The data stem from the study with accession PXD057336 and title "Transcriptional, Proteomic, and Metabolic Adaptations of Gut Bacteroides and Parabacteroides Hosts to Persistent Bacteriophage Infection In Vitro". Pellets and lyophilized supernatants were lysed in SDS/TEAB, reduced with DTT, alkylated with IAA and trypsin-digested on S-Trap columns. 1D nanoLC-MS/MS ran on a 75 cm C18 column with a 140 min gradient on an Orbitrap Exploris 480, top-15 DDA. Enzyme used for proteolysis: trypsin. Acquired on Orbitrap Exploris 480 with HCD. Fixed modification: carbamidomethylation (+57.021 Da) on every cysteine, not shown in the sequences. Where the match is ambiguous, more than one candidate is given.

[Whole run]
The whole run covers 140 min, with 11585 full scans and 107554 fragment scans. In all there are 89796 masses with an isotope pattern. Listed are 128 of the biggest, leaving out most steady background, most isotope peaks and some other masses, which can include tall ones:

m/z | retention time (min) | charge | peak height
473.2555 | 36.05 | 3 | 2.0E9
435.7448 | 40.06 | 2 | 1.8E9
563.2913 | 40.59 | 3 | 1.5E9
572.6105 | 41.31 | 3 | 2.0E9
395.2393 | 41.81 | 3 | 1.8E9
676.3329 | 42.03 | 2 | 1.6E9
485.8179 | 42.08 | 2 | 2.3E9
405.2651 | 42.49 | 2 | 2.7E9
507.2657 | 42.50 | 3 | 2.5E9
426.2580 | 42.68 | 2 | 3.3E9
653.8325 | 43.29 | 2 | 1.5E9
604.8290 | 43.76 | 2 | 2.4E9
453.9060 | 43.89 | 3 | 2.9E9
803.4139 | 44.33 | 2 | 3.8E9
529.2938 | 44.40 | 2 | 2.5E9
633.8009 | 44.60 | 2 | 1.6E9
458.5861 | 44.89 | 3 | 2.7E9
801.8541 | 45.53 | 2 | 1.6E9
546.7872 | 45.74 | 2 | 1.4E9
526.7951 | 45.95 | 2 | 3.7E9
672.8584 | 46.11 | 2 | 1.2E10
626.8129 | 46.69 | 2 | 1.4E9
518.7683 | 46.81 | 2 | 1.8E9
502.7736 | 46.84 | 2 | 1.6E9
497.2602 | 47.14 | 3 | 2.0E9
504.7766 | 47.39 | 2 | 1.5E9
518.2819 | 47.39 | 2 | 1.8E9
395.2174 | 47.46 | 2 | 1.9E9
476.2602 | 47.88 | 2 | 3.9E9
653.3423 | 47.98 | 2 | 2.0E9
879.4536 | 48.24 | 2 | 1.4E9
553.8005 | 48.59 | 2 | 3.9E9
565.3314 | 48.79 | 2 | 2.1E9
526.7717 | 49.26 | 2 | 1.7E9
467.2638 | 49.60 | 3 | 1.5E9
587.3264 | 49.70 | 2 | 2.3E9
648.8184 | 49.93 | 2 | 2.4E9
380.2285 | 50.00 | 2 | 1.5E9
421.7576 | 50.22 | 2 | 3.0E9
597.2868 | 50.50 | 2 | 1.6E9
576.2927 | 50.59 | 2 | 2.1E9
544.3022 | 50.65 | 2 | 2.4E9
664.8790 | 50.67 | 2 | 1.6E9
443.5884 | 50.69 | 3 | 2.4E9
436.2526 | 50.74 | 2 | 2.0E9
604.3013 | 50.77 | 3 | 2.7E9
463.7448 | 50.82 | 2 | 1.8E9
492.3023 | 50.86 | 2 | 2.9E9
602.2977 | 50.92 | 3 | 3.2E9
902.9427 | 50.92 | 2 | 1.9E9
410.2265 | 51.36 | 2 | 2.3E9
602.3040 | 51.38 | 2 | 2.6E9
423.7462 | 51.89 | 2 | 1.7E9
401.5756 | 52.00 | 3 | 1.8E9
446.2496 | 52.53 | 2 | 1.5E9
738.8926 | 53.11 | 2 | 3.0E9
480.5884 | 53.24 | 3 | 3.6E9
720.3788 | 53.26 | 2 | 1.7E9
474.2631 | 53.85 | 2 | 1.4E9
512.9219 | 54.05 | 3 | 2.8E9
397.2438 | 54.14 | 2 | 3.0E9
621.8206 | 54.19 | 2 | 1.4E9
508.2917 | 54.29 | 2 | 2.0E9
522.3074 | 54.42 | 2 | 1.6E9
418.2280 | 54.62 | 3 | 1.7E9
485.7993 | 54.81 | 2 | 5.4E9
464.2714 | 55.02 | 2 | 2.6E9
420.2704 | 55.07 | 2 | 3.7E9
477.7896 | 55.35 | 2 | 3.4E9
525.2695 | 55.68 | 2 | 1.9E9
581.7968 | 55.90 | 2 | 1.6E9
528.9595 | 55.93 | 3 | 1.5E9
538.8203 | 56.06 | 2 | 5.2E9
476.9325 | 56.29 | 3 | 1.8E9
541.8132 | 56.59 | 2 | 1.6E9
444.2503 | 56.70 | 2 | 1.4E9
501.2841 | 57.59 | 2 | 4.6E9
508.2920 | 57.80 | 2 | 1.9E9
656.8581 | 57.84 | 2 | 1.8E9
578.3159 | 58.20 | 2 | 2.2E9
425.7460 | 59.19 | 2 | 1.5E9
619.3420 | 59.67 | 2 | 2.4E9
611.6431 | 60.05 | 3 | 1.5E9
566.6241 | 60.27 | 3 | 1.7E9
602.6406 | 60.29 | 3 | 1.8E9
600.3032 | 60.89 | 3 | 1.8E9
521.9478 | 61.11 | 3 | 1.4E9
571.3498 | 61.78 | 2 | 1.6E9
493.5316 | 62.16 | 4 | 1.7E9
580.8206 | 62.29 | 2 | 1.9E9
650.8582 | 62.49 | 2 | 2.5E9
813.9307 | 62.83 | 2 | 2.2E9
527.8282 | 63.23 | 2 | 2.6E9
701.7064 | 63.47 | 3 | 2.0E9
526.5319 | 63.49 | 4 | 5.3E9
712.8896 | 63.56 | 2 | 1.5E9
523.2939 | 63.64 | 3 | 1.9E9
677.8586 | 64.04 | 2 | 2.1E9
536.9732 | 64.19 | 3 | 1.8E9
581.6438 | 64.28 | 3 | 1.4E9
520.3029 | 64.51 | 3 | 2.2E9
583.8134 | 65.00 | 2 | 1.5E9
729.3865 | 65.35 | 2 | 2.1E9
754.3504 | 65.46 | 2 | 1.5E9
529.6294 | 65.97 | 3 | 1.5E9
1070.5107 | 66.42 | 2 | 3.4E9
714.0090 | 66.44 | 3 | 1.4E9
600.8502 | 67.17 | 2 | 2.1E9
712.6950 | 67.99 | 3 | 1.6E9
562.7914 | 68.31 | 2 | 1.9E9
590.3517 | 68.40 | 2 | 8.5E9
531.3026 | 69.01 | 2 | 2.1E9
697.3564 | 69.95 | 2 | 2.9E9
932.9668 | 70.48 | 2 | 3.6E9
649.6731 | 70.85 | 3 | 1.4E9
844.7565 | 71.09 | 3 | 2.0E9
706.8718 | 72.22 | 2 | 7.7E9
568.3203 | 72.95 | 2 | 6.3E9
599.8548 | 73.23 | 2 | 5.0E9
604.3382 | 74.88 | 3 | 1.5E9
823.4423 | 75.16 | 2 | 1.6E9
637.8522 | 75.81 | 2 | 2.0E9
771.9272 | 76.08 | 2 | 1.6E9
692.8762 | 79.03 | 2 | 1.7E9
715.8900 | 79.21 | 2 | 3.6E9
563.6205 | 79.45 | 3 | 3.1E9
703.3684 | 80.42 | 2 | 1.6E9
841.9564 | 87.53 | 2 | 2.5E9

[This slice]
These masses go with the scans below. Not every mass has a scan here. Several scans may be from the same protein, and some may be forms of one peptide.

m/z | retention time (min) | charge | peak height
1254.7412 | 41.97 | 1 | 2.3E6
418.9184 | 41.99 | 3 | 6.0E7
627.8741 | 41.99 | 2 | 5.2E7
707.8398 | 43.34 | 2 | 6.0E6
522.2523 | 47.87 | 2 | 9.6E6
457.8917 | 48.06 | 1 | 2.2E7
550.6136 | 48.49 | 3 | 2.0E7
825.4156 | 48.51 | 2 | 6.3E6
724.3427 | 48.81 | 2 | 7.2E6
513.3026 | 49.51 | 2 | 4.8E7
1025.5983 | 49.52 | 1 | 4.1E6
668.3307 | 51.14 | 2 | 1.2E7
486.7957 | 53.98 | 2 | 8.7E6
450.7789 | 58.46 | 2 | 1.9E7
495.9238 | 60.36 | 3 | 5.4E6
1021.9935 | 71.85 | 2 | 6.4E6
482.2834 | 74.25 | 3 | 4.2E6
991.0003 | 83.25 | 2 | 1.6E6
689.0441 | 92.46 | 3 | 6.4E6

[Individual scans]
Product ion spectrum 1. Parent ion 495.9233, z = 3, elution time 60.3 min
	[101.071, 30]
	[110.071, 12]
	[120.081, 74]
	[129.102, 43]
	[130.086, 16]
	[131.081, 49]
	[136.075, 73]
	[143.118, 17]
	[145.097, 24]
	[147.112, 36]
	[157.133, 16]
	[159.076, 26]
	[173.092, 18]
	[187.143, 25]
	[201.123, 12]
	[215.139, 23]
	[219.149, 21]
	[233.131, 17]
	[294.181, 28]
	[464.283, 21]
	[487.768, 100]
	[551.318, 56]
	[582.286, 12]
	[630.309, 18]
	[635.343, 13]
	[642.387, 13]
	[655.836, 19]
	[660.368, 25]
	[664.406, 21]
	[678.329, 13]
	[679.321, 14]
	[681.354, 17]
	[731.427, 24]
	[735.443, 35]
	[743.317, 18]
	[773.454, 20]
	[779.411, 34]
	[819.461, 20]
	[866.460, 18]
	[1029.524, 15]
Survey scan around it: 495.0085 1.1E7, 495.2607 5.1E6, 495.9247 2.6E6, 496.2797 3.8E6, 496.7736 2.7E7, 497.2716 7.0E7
Proposed sequence: SAQGIYSFIDKEK
Certainty: probable, 90%
Peak annotations: {"147.112": "y1", "866.460": "y7", "1029.524": "y8", "159.076": "b2", "129.102": "y1-H2O", "130.086": "y1-NH3", "655.836": "y11-NH3++", "131.081": "a2", "101.071": "imm Q", "120.081": "imm F", "136.075": "imm Y"}

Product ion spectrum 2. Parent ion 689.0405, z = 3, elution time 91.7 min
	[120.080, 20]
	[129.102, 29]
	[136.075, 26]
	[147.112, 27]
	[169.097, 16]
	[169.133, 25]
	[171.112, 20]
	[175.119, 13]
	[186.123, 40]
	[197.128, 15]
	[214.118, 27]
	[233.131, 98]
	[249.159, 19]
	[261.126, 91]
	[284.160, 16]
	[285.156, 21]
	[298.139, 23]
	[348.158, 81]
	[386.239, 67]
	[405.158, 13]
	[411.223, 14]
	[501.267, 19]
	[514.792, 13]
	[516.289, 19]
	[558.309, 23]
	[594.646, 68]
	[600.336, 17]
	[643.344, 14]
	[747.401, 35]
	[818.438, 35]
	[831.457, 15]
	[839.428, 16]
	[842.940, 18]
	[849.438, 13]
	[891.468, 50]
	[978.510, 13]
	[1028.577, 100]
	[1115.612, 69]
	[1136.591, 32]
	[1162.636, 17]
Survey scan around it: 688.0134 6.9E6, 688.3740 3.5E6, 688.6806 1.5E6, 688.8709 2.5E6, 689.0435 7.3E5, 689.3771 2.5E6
Proposed sequence: IGLPCFIKPSLGGSSFGVTK
Certainty: probable, 90%
Peak annotations: {"147.112": "y1", "839.428": "y9", "1136.591": "y12", "842.940": "y16++", "891.468": "y17++", "594.646": "y17+++", "171.112": "b2", "129.102": "y1-H2O", "386.239": "y4-H2O", "120.080": "imm F"}
Likely also present: M[+15.9949]ISPLAFVDPAAK [z=2] - b2 261.126, b3 348.158, y5 501.267, y6 600.336, y7 747.401, y8 818.438, y10 1028.577, y11 1115.612

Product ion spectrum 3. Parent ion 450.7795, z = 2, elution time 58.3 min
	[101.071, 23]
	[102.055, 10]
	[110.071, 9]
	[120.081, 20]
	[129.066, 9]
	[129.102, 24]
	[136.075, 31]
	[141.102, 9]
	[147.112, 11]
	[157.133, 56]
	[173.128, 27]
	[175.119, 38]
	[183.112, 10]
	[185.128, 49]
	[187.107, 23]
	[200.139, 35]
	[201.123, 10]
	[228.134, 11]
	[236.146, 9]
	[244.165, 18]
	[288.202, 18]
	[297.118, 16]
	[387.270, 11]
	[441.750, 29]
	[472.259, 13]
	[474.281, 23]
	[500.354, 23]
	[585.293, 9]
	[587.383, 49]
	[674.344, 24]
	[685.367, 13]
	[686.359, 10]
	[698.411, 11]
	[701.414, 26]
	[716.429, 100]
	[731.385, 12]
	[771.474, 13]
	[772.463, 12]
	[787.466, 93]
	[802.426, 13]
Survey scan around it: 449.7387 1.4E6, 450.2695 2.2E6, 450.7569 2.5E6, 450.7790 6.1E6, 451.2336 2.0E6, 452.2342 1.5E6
Proposed sequence: IAESLVLR
Certainty: secure, 99%
Peak annotations: {"175.119": "y1", "288.202": "y2", "387.270": "y3", "500.354": "y4", "587.383": "y5", "716.429": "y6", "787.466": "y7", "185.128": "b2", "698.411": "y6-H2O", "157.133": "a2", "173.128": "int SL-CO", "183.112": "int SL-H2O", "201.123": "int SL", "102.055": "imm E"}

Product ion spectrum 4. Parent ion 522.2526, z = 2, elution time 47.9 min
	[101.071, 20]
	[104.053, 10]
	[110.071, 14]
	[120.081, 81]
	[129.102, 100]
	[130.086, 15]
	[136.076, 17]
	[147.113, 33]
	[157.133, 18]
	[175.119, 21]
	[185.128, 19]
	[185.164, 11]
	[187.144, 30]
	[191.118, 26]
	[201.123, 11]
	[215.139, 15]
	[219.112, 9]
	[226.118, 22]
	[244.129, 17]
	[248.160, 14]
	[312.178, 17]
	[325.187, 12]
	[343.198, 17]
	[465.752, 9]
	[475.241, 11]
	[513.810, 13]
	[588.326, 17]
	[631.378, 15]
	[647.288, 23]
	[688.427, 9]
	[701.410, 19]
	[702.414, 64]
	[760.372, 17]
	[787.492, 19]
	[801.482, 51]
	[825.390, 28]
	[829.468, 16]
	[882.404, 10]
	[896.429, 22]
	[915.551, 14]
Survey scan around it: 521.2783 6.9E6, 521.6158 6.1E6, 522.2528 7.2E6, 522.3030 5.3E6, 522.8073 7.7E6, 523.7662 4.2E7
Proposed sequence: FACNQYLK
Certainty: probable, 90%
Peak annotations: {"147.113": "y1", "825.390": "y6", "896.429": "y7", "219.112": "b2", "129.102": "y1-H2O", "130.086": "y1-NH3", "191.118": "a2", "101.071": "imm Q", "120.081": "imm F", "136.076": "imm Y"}

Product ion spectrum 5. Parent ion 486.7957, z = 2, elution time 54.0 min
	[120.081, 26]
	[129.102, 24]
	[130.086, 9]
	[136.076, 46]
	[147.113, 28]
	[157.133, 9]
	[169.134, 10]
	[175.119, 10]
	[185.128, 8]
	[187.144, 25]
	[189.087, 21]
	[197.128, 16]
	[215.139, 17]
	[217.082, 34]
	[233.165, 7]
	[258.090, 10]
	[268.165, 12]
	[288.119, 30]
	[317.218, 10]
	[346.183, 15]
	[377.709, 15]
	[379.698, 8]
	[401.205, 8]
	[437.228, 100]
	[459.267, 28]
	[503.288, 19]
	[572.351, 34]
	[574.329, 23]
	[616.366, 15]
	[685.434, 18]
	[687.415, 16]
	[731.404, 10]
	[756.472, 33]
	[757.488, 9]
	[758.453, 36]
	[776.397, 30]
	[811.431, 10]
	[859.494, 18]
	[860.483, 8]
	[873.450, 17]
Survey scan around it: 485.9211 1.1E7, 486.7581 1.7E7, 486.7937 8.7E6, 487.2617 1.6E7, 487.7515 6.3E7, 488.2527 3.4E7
Proposed sequence: ITALALQSR
Certainty: secure, 99%
Peak annotations: {"175.119": "y1", "503.288": "y4", "574.329": "y5", "687.415": "y6", "758.453": "y7", "859.494": "y8", "215.139": "b2", "197.128": "b2-H2O", "268.165": "b3-H2O", "187.144": "a2"}
Likely also present: VPCIADGIK [z=2] - y1 147.113, y3 317.218, y6 616.366, y7 776.397, y8 873.450

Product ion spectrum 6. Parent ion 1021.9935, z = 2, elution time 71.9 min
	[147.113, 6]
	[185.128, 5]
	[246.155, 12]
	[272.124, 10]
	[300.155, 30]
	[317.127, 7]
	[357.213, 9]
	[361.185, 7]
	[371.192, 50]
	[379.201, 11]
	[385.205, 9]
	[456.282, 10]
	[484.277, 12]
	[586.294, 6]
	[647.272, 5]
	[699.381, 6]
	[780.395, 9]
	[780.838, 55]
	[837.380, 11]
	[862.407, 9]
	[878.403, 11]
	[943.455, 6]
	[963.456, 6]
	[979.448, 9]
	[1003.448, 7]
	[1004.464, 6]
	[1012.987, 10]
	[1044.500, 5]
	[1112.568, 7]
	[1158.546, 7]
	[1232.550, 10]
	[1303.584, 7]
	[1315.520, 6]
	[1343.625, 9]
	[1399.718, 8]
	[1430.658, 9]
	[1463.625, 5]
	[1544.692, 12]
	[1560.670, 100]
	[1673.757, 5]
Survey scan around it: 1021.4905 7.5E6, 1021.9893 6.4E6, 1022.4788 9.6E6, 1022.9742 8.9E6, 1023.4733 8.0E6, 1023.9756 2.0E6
Proposed sequence: MANYYSSIDQAVINNNPK selected as M+1
Certainty: probable, 85%
Peak annotations: {"147.113": "y1", "586.294": "y5", "699.381": "y6", "1112.568": "y10", "1399.718": "y13", "317.127": "b3"}

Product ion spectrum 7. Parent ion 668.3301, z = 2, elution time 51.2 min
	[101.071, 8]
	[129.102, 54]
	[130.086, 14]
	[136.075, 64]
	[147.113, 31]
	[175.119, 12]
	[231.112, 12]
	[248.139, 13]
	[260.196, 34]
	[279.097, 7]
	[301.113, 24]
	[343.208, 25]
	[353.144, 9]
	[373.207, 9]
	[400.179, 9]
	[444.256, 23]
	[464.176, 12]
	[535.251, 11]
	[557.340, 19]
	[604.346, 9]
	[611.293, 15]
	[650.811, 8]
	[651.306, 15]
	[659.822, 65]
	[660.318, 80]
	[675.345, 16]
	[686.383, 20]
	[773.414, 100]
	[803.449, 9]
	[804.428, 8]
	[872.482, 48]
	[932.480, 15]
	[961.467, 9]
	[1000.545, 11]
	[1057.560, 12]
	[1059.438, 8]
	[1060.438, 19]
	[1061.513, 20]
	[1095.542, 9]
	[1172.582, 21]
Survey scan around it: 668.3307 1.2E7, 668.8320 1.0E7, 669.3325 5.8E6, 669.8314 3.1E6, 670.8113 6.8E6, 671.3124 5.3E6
Proposed sequence: YN[+0.9840]GQVSEITPAR
Certainty: secure, 99%
Peak annotations: {"175.119": "y1", "343.208": "y3", "444.256": "y4", "557.340": "y5", "686.383": "y6", "773.414": "y7", "872.482": "y8", "1000.545": "y9", "1057.560": "y10", "1172.582": "y11", "279.097": "b2", "464.176": "b4", "659.822": "precursor-NH3++", "301.113": "int N[+0.9840]GQ", "400.179": "int N[+0.9840]GQV", "101.071": "imm Q", "136.075": "imm Y", "660.318": "precursor-NH3++ 13C"}

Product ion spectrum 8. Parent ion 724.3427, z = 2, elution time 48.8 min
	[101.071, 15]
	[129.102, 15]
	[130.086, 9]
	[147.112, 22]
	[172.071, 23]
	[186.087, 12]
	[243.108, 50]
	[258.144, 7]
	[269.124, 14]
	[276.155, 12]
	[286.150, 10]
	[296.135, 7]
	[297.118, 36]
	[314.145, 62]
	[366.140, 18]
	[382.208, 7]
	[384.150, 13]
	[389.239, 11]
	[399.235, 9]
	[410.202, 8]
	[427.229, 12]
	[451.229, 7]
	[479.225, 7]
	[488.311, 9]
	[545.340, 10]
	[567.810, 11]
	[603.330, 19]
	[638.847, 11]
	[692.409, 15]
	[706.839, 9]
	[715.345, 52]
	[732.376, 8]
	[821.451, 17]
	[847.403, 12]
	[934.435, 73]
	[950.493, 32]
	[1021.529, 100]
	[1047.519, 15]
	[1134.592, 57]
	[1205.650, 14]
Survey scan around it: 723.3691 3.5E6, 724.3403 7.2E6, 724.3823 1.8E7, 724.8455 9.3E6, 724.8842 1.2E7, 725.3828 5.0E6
Proposed sequence: QGQSISDEDVIEK
Certainty: probable, 90%
Peak annotations: {"147.112": "y1", "276.155": "y2", "389.239": "y3", "488.311": "y4", "603.330": "y5", "732.376": "y6", "847.403": "y7", "934.435": "y8", "1047.519": "y9", "186.087": "b2", "314.145": "b3", "129.102": "y1-H2O", "130.086": "y1-NH3", "258.144": "y2-H2O", "296.135": "b3-H2O", "297.118": "b3-NH3", "384.150": "b4-NH3", "101.071": "a1", "286.150": "a3", "715.345": "precursor-H2O++"}
Likely also present: GNAAIAEEFGKNVK [z=2] - b2 172.071, b3 243.108, b5 427.229, y5 545.340, y6 692.409, y7 821.451, y8 950.493, y9 1021.529, y11 1205.650

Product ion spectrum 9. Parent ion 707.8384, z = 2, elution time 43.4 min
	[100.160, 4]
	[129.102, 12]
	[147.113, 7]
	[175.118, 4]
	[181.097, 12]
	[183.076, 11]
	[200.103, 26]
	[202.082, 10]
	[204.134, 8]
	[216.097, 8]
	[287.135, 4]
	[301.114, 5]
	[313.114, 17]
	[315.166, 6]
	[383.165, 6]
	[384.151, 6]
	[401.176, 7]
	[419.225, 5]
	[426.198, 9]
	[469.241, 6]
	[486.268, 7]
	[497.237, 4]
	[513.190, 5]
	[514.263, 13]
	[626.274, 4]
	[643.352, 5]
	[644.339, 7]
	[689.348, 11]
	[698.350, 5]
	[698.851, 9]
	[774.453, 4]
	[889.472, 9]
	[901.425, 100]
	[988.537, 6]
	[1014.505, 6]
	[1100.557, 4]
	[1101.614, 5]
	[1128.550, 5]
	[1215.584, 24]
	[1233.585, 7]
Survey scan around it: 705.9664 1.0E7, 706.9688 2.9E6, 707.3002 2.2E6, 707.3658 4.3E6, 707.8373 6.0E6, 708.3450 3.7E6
Proposed sequence: AQSNIPDNGEIEK
Certainty: probable, 90%
Peak annotations: {"147.113": "y1", "689.348": "y6", "901.425": "y8", "1014.505": "y9", "1128.550": "y10", "1215.584": "y11", "200.103": "b2", "287.135": "b3", "401.176": "b4", "514.263": "b5", "129.102": "y1-H2O", "183.076": "b2-NH3", "383.165": "b4-H2O", "384.151": "b4-NH3", "497.237": "b5-NH3", "486.268": "a5", "202.082": "int SN", "216.097": "int QS", "301.114": "int NGE", "315.166": "int SNI", "513.190": "int PDNGE", "626.274": "int PDNGEI"}

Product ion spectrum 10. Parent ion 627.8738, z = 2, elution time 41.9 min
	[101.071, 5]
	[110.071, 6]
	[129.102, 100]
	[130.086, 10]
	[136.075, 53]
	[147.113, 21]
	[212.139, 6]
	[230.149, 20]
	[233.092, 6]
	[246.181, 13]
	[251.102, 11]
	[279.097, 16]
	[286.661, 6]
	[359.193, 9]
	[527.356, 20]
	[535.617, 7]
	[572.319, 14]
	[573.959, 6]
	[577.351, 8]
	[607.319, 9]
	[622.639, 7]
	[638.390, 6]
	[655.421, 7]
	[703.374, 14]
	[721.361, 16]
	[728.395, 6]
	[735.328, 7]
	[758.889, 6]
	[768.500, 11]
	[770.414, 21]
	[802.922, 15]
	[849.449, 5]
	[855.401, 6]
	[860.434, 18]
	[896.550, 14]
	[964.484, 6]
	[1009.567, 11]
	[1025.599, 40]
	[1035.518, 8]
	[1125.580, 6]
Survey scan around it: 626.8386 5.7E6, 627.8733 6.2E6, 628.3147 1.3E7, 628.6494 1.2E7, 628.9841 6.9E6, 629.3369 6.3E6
Proposed sequence: TKEQIQPAIVK
Certainty: secure, 99%
Peak annotations: {"147.113": "y1", "246.181": "y2", "527.356": "y5", "655.421": "y6", "768.500": "y7", "896.550": "y8", "1025.599": "y9", "577.351": "y10++", "230.149": "b2", "359.193": "b3", "728.395": "b6", "1009.567": "b9", "129.102": "y1-H2O", "130.086": "y1-NH3", "638.390": "y6-NH3", "212.139": "b2-H2O", "101.071": "imm Q"}
Likely also present: YDAQKEIADKNFQNAK [z=3] - b2 279.097, y5 607.319, y6 721.361, b6 735.328, y8 964.484, y9 1035.518

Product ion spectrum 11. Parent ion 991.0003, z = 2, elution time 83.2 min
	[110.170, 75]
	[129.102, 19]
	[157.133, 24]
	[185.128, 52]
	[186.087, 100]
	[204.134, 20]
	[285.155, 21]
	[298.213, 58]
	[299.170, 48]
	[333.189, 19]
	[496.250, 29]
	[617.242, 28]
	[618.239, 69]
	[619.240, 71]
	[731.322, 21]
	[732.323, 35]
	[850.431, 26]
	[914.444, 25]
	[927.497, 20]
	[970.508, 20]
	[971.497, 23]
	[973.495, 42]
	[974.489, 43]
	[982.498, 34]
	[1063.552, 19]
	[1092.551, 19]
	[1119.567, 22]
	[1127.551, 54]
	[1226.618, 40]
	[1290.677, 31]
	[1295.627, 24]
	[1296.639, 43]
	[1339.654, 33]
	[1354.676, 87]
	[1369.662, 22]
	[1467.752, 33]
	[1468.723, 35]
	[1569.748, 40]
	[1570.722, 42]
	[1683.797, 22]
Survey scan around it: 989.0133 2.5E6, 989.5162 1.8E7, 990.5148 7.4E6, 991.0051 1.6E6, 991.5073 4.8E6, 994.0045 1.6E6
Proposed sequence: AIIANENYELYDIAGSPK
Certainty: probable, 90%
Peak annotations: {"850.431": "y8", "1092.551": "y10", "1369.662": "y12", "1683.797": "y15", "185.128": "b2", "298.213": "b3", "129.102": "y1-H2O", "157.133": "a2"}

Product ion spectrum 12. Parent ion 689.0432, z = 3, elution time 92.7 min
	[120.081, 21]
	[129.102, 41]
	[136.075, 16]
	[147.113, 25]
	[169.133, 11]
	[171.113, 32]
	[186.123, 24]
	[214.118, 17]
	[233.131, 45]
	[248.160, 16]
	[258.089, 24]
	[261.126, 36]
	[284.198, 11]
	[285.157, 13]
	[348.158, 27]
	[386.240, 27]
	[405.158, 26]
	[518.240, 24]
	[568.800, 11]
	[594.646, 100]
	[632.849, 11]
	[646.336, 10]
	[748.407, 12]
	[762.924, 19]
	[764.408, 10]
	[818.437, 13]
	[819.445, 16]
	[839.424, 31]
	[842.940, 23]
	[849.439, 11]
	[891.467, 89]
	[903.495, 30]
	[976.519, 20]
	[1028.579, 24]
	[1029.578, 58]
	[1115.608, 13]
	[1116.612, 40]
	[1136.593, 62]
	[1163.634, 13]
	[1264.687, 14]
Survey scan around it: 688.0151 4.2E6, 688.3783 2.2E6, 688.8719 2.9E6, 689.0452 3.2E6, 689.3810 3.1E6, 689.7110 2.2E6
Same precursor as scan 2. Shared peaks include that scan's b2, y1, y9, y12, y16++, y17++ and y17+++.
Proposed sequence: IGLPCFIKPSLGGSSFGVTK
Certainty: secure, 99%
Peak annotations: {"147.113": "y1", "248.160": "y2", "839.424": "y9", "1136.593": "y12", "568.800": "y12++", "1264.687": "y13", "632.849": "y13++", "762.924": "y15++", "842.940": "y16++", "891.467": "y17++", "594.646": "y17+++", "976.519": "y19++", "171.113": "b2", "284.198": "b3", "129.102": "y1-H2O", "386.240": "y4-H2O", "405.158": "int PCF", "518.240": "int LPCF", "646.336": "int PCFIK", "120.081": "imm F"}
Likely also present: M[+15.9949]ISPLAFVDPAAK [z=2] - b2 261.126, b3 348.158, y8 818.437, y10 1028.579, y11 1115.608

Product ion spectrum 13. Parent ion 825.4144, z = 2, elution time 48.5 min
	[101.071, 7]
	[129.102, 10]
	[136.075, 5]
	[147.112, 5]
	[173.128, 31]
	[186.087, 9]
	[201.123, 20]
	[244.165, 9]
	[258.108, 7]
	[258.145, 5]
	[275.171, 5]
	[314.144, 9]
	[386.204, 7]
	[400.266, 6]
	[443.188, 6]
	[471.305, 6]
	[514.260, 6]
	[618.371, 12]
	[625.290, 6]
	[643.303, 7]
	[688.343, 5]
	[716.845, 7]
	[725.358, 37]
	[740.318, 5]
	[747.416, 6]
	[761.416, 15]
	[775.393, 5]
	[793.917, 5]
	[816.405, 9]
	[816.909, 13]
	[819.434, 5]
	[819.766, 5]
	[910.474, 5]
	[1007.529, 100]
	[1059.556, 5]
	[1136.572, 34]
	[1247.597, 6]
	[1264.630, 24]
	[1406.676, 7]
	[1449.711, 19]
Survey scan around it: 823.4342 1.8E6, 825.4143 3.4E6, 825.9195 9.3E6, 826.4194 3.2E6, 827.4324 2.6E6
Proposed sequence: TVGQQEPYEFARPK
Certainty: secure, 99%
Peak annotations: {"147.112": "y1", "244.165": "y2", "400.266": "y3", "471.305": "y4", "618.371": "y5", "747.416": "y6", "910.474": "y7", "1007.529": "y8", "1136.572": "y9", "1264.630": "y10", "1449.711": "y12", "725.358": "y12++", "201.123": "b2", "258.145": "b3", "386.204": "b4", "514.260": "b5", "643.303": "b6", "1406.676": "b12", "129.102": "y1-H2O", "1247.597": "y10-NH3", "716.845": "y12-NH3++", "625.290": "b6-H2O", "173.128": "a2", "816.405": "precursor-H2O++", "816.909": "precursor-NH3++", "186.087": "int GQ", "258.108": "int QE", "314.144": "int GQQ", "443.188": "int GQQE", "101.071": "imm Q", "136.075": "imm Y"}

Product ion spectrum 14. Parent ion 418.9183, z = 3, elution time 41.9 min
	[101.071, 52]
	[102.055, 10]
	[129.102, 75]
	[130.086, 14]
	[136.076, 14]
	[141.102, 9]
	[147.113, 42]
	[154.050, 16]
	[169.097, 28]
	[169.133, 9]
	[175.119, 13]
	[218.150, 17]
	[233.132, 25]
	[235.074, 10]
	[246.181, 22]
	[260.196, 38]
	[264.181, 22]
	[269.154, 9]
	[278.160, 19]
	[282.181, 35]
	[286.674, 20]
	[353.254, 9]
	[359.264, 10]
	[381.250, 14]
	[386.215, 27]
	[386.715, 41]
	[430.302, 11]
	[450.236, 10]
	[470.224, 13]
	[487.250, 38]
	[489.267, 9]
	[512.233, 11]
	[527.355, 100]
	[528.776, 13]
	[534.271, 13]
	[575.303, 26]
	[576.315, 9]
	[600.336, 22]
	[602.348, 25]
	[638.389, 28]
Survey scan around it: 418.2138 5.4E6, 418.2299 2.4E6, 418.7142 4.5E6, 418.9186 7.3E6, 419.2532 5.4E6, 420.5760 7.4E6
The same neutral mass as scan 10, in a different charge state and at about the same time. Recurring here: scan 10's y1, y2 and y5.
Proposed sequence: TKEQIQPAIVK
Certainty: secure, 99%
Peak annotations: {"147.113": "y1", "246.181": "y2", "359.264": "y3", "430.302": "y4", "527.355": "y5", "264.181": "y5++", "487.250": "b4", "600.336": "b5", "129.102": "y1-H2O", "130.086": "y1-NH3", "638.389": "y6-NH3", "470.224": "b4-NH3", "282.181": "int PAI", "381.250": "int PAIV", "101.071": "imm Q", "102.055": "imm E"}

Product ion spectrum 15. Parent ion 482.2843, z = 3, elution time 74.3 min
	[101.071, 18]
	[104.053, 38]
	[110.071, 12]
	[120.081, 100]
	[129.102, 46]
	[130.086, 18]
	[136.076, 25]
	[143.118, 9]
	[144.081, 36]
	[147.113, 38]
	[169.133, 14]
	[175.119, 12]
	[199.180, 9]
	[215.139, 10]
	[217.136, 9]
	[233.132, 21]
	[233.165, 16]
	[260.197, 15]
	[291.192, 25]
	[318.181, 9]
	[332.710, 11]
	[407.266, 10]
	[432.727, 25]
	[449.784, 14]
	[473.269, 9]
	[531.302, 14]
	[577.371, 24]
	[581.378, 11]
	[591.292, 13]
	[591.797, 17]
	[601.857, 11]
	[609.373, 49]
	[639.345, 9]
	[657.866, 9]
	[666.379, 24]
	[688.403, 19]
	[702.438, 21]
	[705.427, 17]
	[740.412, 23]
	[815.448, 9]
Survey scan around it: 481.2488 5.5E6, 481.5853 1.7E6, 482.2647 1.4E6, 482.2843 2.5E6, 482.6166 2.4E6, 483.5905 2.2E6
Proposed sequence: LERPLMQGLFIK
Certainty: secure, 99%
Peak annotations: {"147.113": "y1", "260.197": "y2", "407.266": "y3", "577.371": "y5", "705.427": "y6", "601.857": "y10++", "666.379": "y11++", "609.373": "b5", "740.412": "b6", "129.102": "y1-H2O", "130.086": "y1-NH3", "688.403": "y6-NH3", "657.866": "y11-NH3++", "215.139": "a2", "581.378": "a5", "318.181": "int GLF", "101.071": "imm Q", "104.053": "imm M", "120.081": "imm F"}

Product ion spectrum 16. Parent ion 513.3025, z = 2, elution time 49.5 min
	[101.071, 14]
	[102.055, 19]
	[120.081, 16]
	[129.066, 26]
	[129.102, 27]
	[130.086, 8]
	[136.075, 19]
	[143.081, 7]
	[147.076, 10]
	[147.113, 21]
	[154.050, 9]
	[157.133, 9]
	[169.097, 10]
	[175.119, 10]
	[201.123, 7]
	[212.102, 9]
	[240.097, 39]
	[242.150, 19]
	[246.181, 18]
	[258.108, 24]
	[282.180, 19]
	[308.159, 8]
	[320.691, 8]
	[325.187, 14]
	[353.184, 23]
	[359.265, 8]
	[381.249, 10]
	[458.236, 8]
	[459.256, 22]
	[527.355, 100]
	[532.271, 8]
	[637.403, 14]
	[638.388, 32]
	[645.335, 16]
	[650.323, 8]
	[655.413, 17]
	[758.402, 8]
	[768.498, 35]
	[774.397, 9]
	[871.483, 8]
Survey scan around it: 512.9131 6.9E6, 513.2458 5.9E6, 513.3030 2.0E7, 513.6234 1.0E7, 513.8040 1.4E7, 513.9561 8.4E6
Relative to scan 10, this peptide measures about 229.14 Da lighter. Recurring here: scan 10's y1, y2, y5, y6 and y7.
Proposed sequence: EQIQPAIVK
Certainty: secure, 99%
Peak annotations: {"147.113": "y1", "246.181": "y2", "359.265": "y3", "527.355": "y5", "655.413": "y6", "768.498": "y7", "258.108": "b2", "129.102": "y1-H2O", "130.086": "y1-NH3", "638.388": "y6-NH3", "240.097": "b2-H2O", "353.184": "b3-H2O", "102.055": "a1", "169.097": "int PA", "242.150": "int QI", "282.180": "int PAI", "381.249": "int PAIV", "101.071": "imm Q"}

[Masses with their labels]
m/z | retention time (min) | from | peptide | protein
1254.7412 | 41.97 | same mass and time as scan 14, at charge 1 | TKEQIQPAIVK | ddl
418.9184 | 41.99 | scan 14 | TKEQIQPAIVK | ddl
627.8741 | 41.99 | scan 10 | TKEQIQPAIVK | ddl
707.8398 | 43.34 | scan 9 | AQSNIPDNGEIEK | Peptidyl-prolyl cis-trans isomerase (A0AAQ0LJ90)
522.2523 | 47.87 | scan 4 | FACNQYLK | ddl
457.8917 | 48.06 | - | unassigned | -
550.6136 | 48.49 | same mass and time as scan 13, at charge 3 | TVGQQEPYEFARPK | Peptidyl-prolyl cis-trans isomerase (A0AAQ0LJ90)
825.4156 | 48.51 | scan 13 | TVGQQEPYEFARPK | Peptidyl-prolyl cis-trans isomerase (A0AAQ0LJ90)
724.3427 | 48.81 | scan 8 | QGQSISDEDVIEK | ddl
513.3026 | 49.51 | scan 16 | EQIQPAIVK | ddl
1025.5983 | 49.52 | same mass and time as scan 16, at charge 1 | EQIQPAIVK | ddl
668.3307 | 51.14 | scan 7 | YN[+0.9840]GQVSEITPAR | ddl
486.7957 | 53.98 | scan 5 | ITALALQSR | RagB/SusD family nutrient uptake outer membrane protein (A0A412Y1P5)
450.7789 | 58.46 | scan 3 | IAESLVLR | ddl
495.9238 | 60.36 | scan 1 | SAQGIYSFIDKEK | ddl
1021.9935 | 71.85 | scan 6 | MANYYSSIDQAVINNNPK selected as M+1 | RagB/SusD family nutrient uptake outer membrane protein (A0A412Y1P5)
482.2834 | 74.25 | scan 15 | LERPLMQGLFIK | Peptidyl-prolyl cis-trans isomerase (A0AAQ0LJ90)
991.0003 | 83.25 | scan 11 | AIIANENYELYDIAGSPK | RagB/SusD family nutrient uptake outer membrane protein (A0A412Y1P5)
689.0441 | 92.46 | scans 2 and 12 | IGLPCFIKPSLGGSSFGVTK | ddl

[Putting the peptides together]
- Scans 1, 2, 3, 4, 7, 8, 10, 12, 14 and 16: 8 peptides of D-alanine--D-alanine ligase (ddl, A0AB37M5Z0, Bacteroides intestinalis). These scans cover residues 22-34, 118-125, 131-171, 174-184 and 235-246 of its 324 residues.
- Scans 5, 6 and 11: 3 peptides of RagB/SusD family nutrient uptake outer membrane protein (DWW10_16500, A0A412Y1P5, Bacteroides intestinalis). These scans cover residues 208-216, 262-279 and 589-606 of its 613 residues.
- Scans 9, 13 and 15: 3 peptides of Peptidyl-prolyl cis-trans isomerase (DWX27_21680, A0AAQ0LJ90, Bacteroides intestinalis). These scans cover residues 76-88, 133-144 and 233-246 of its 280 residues.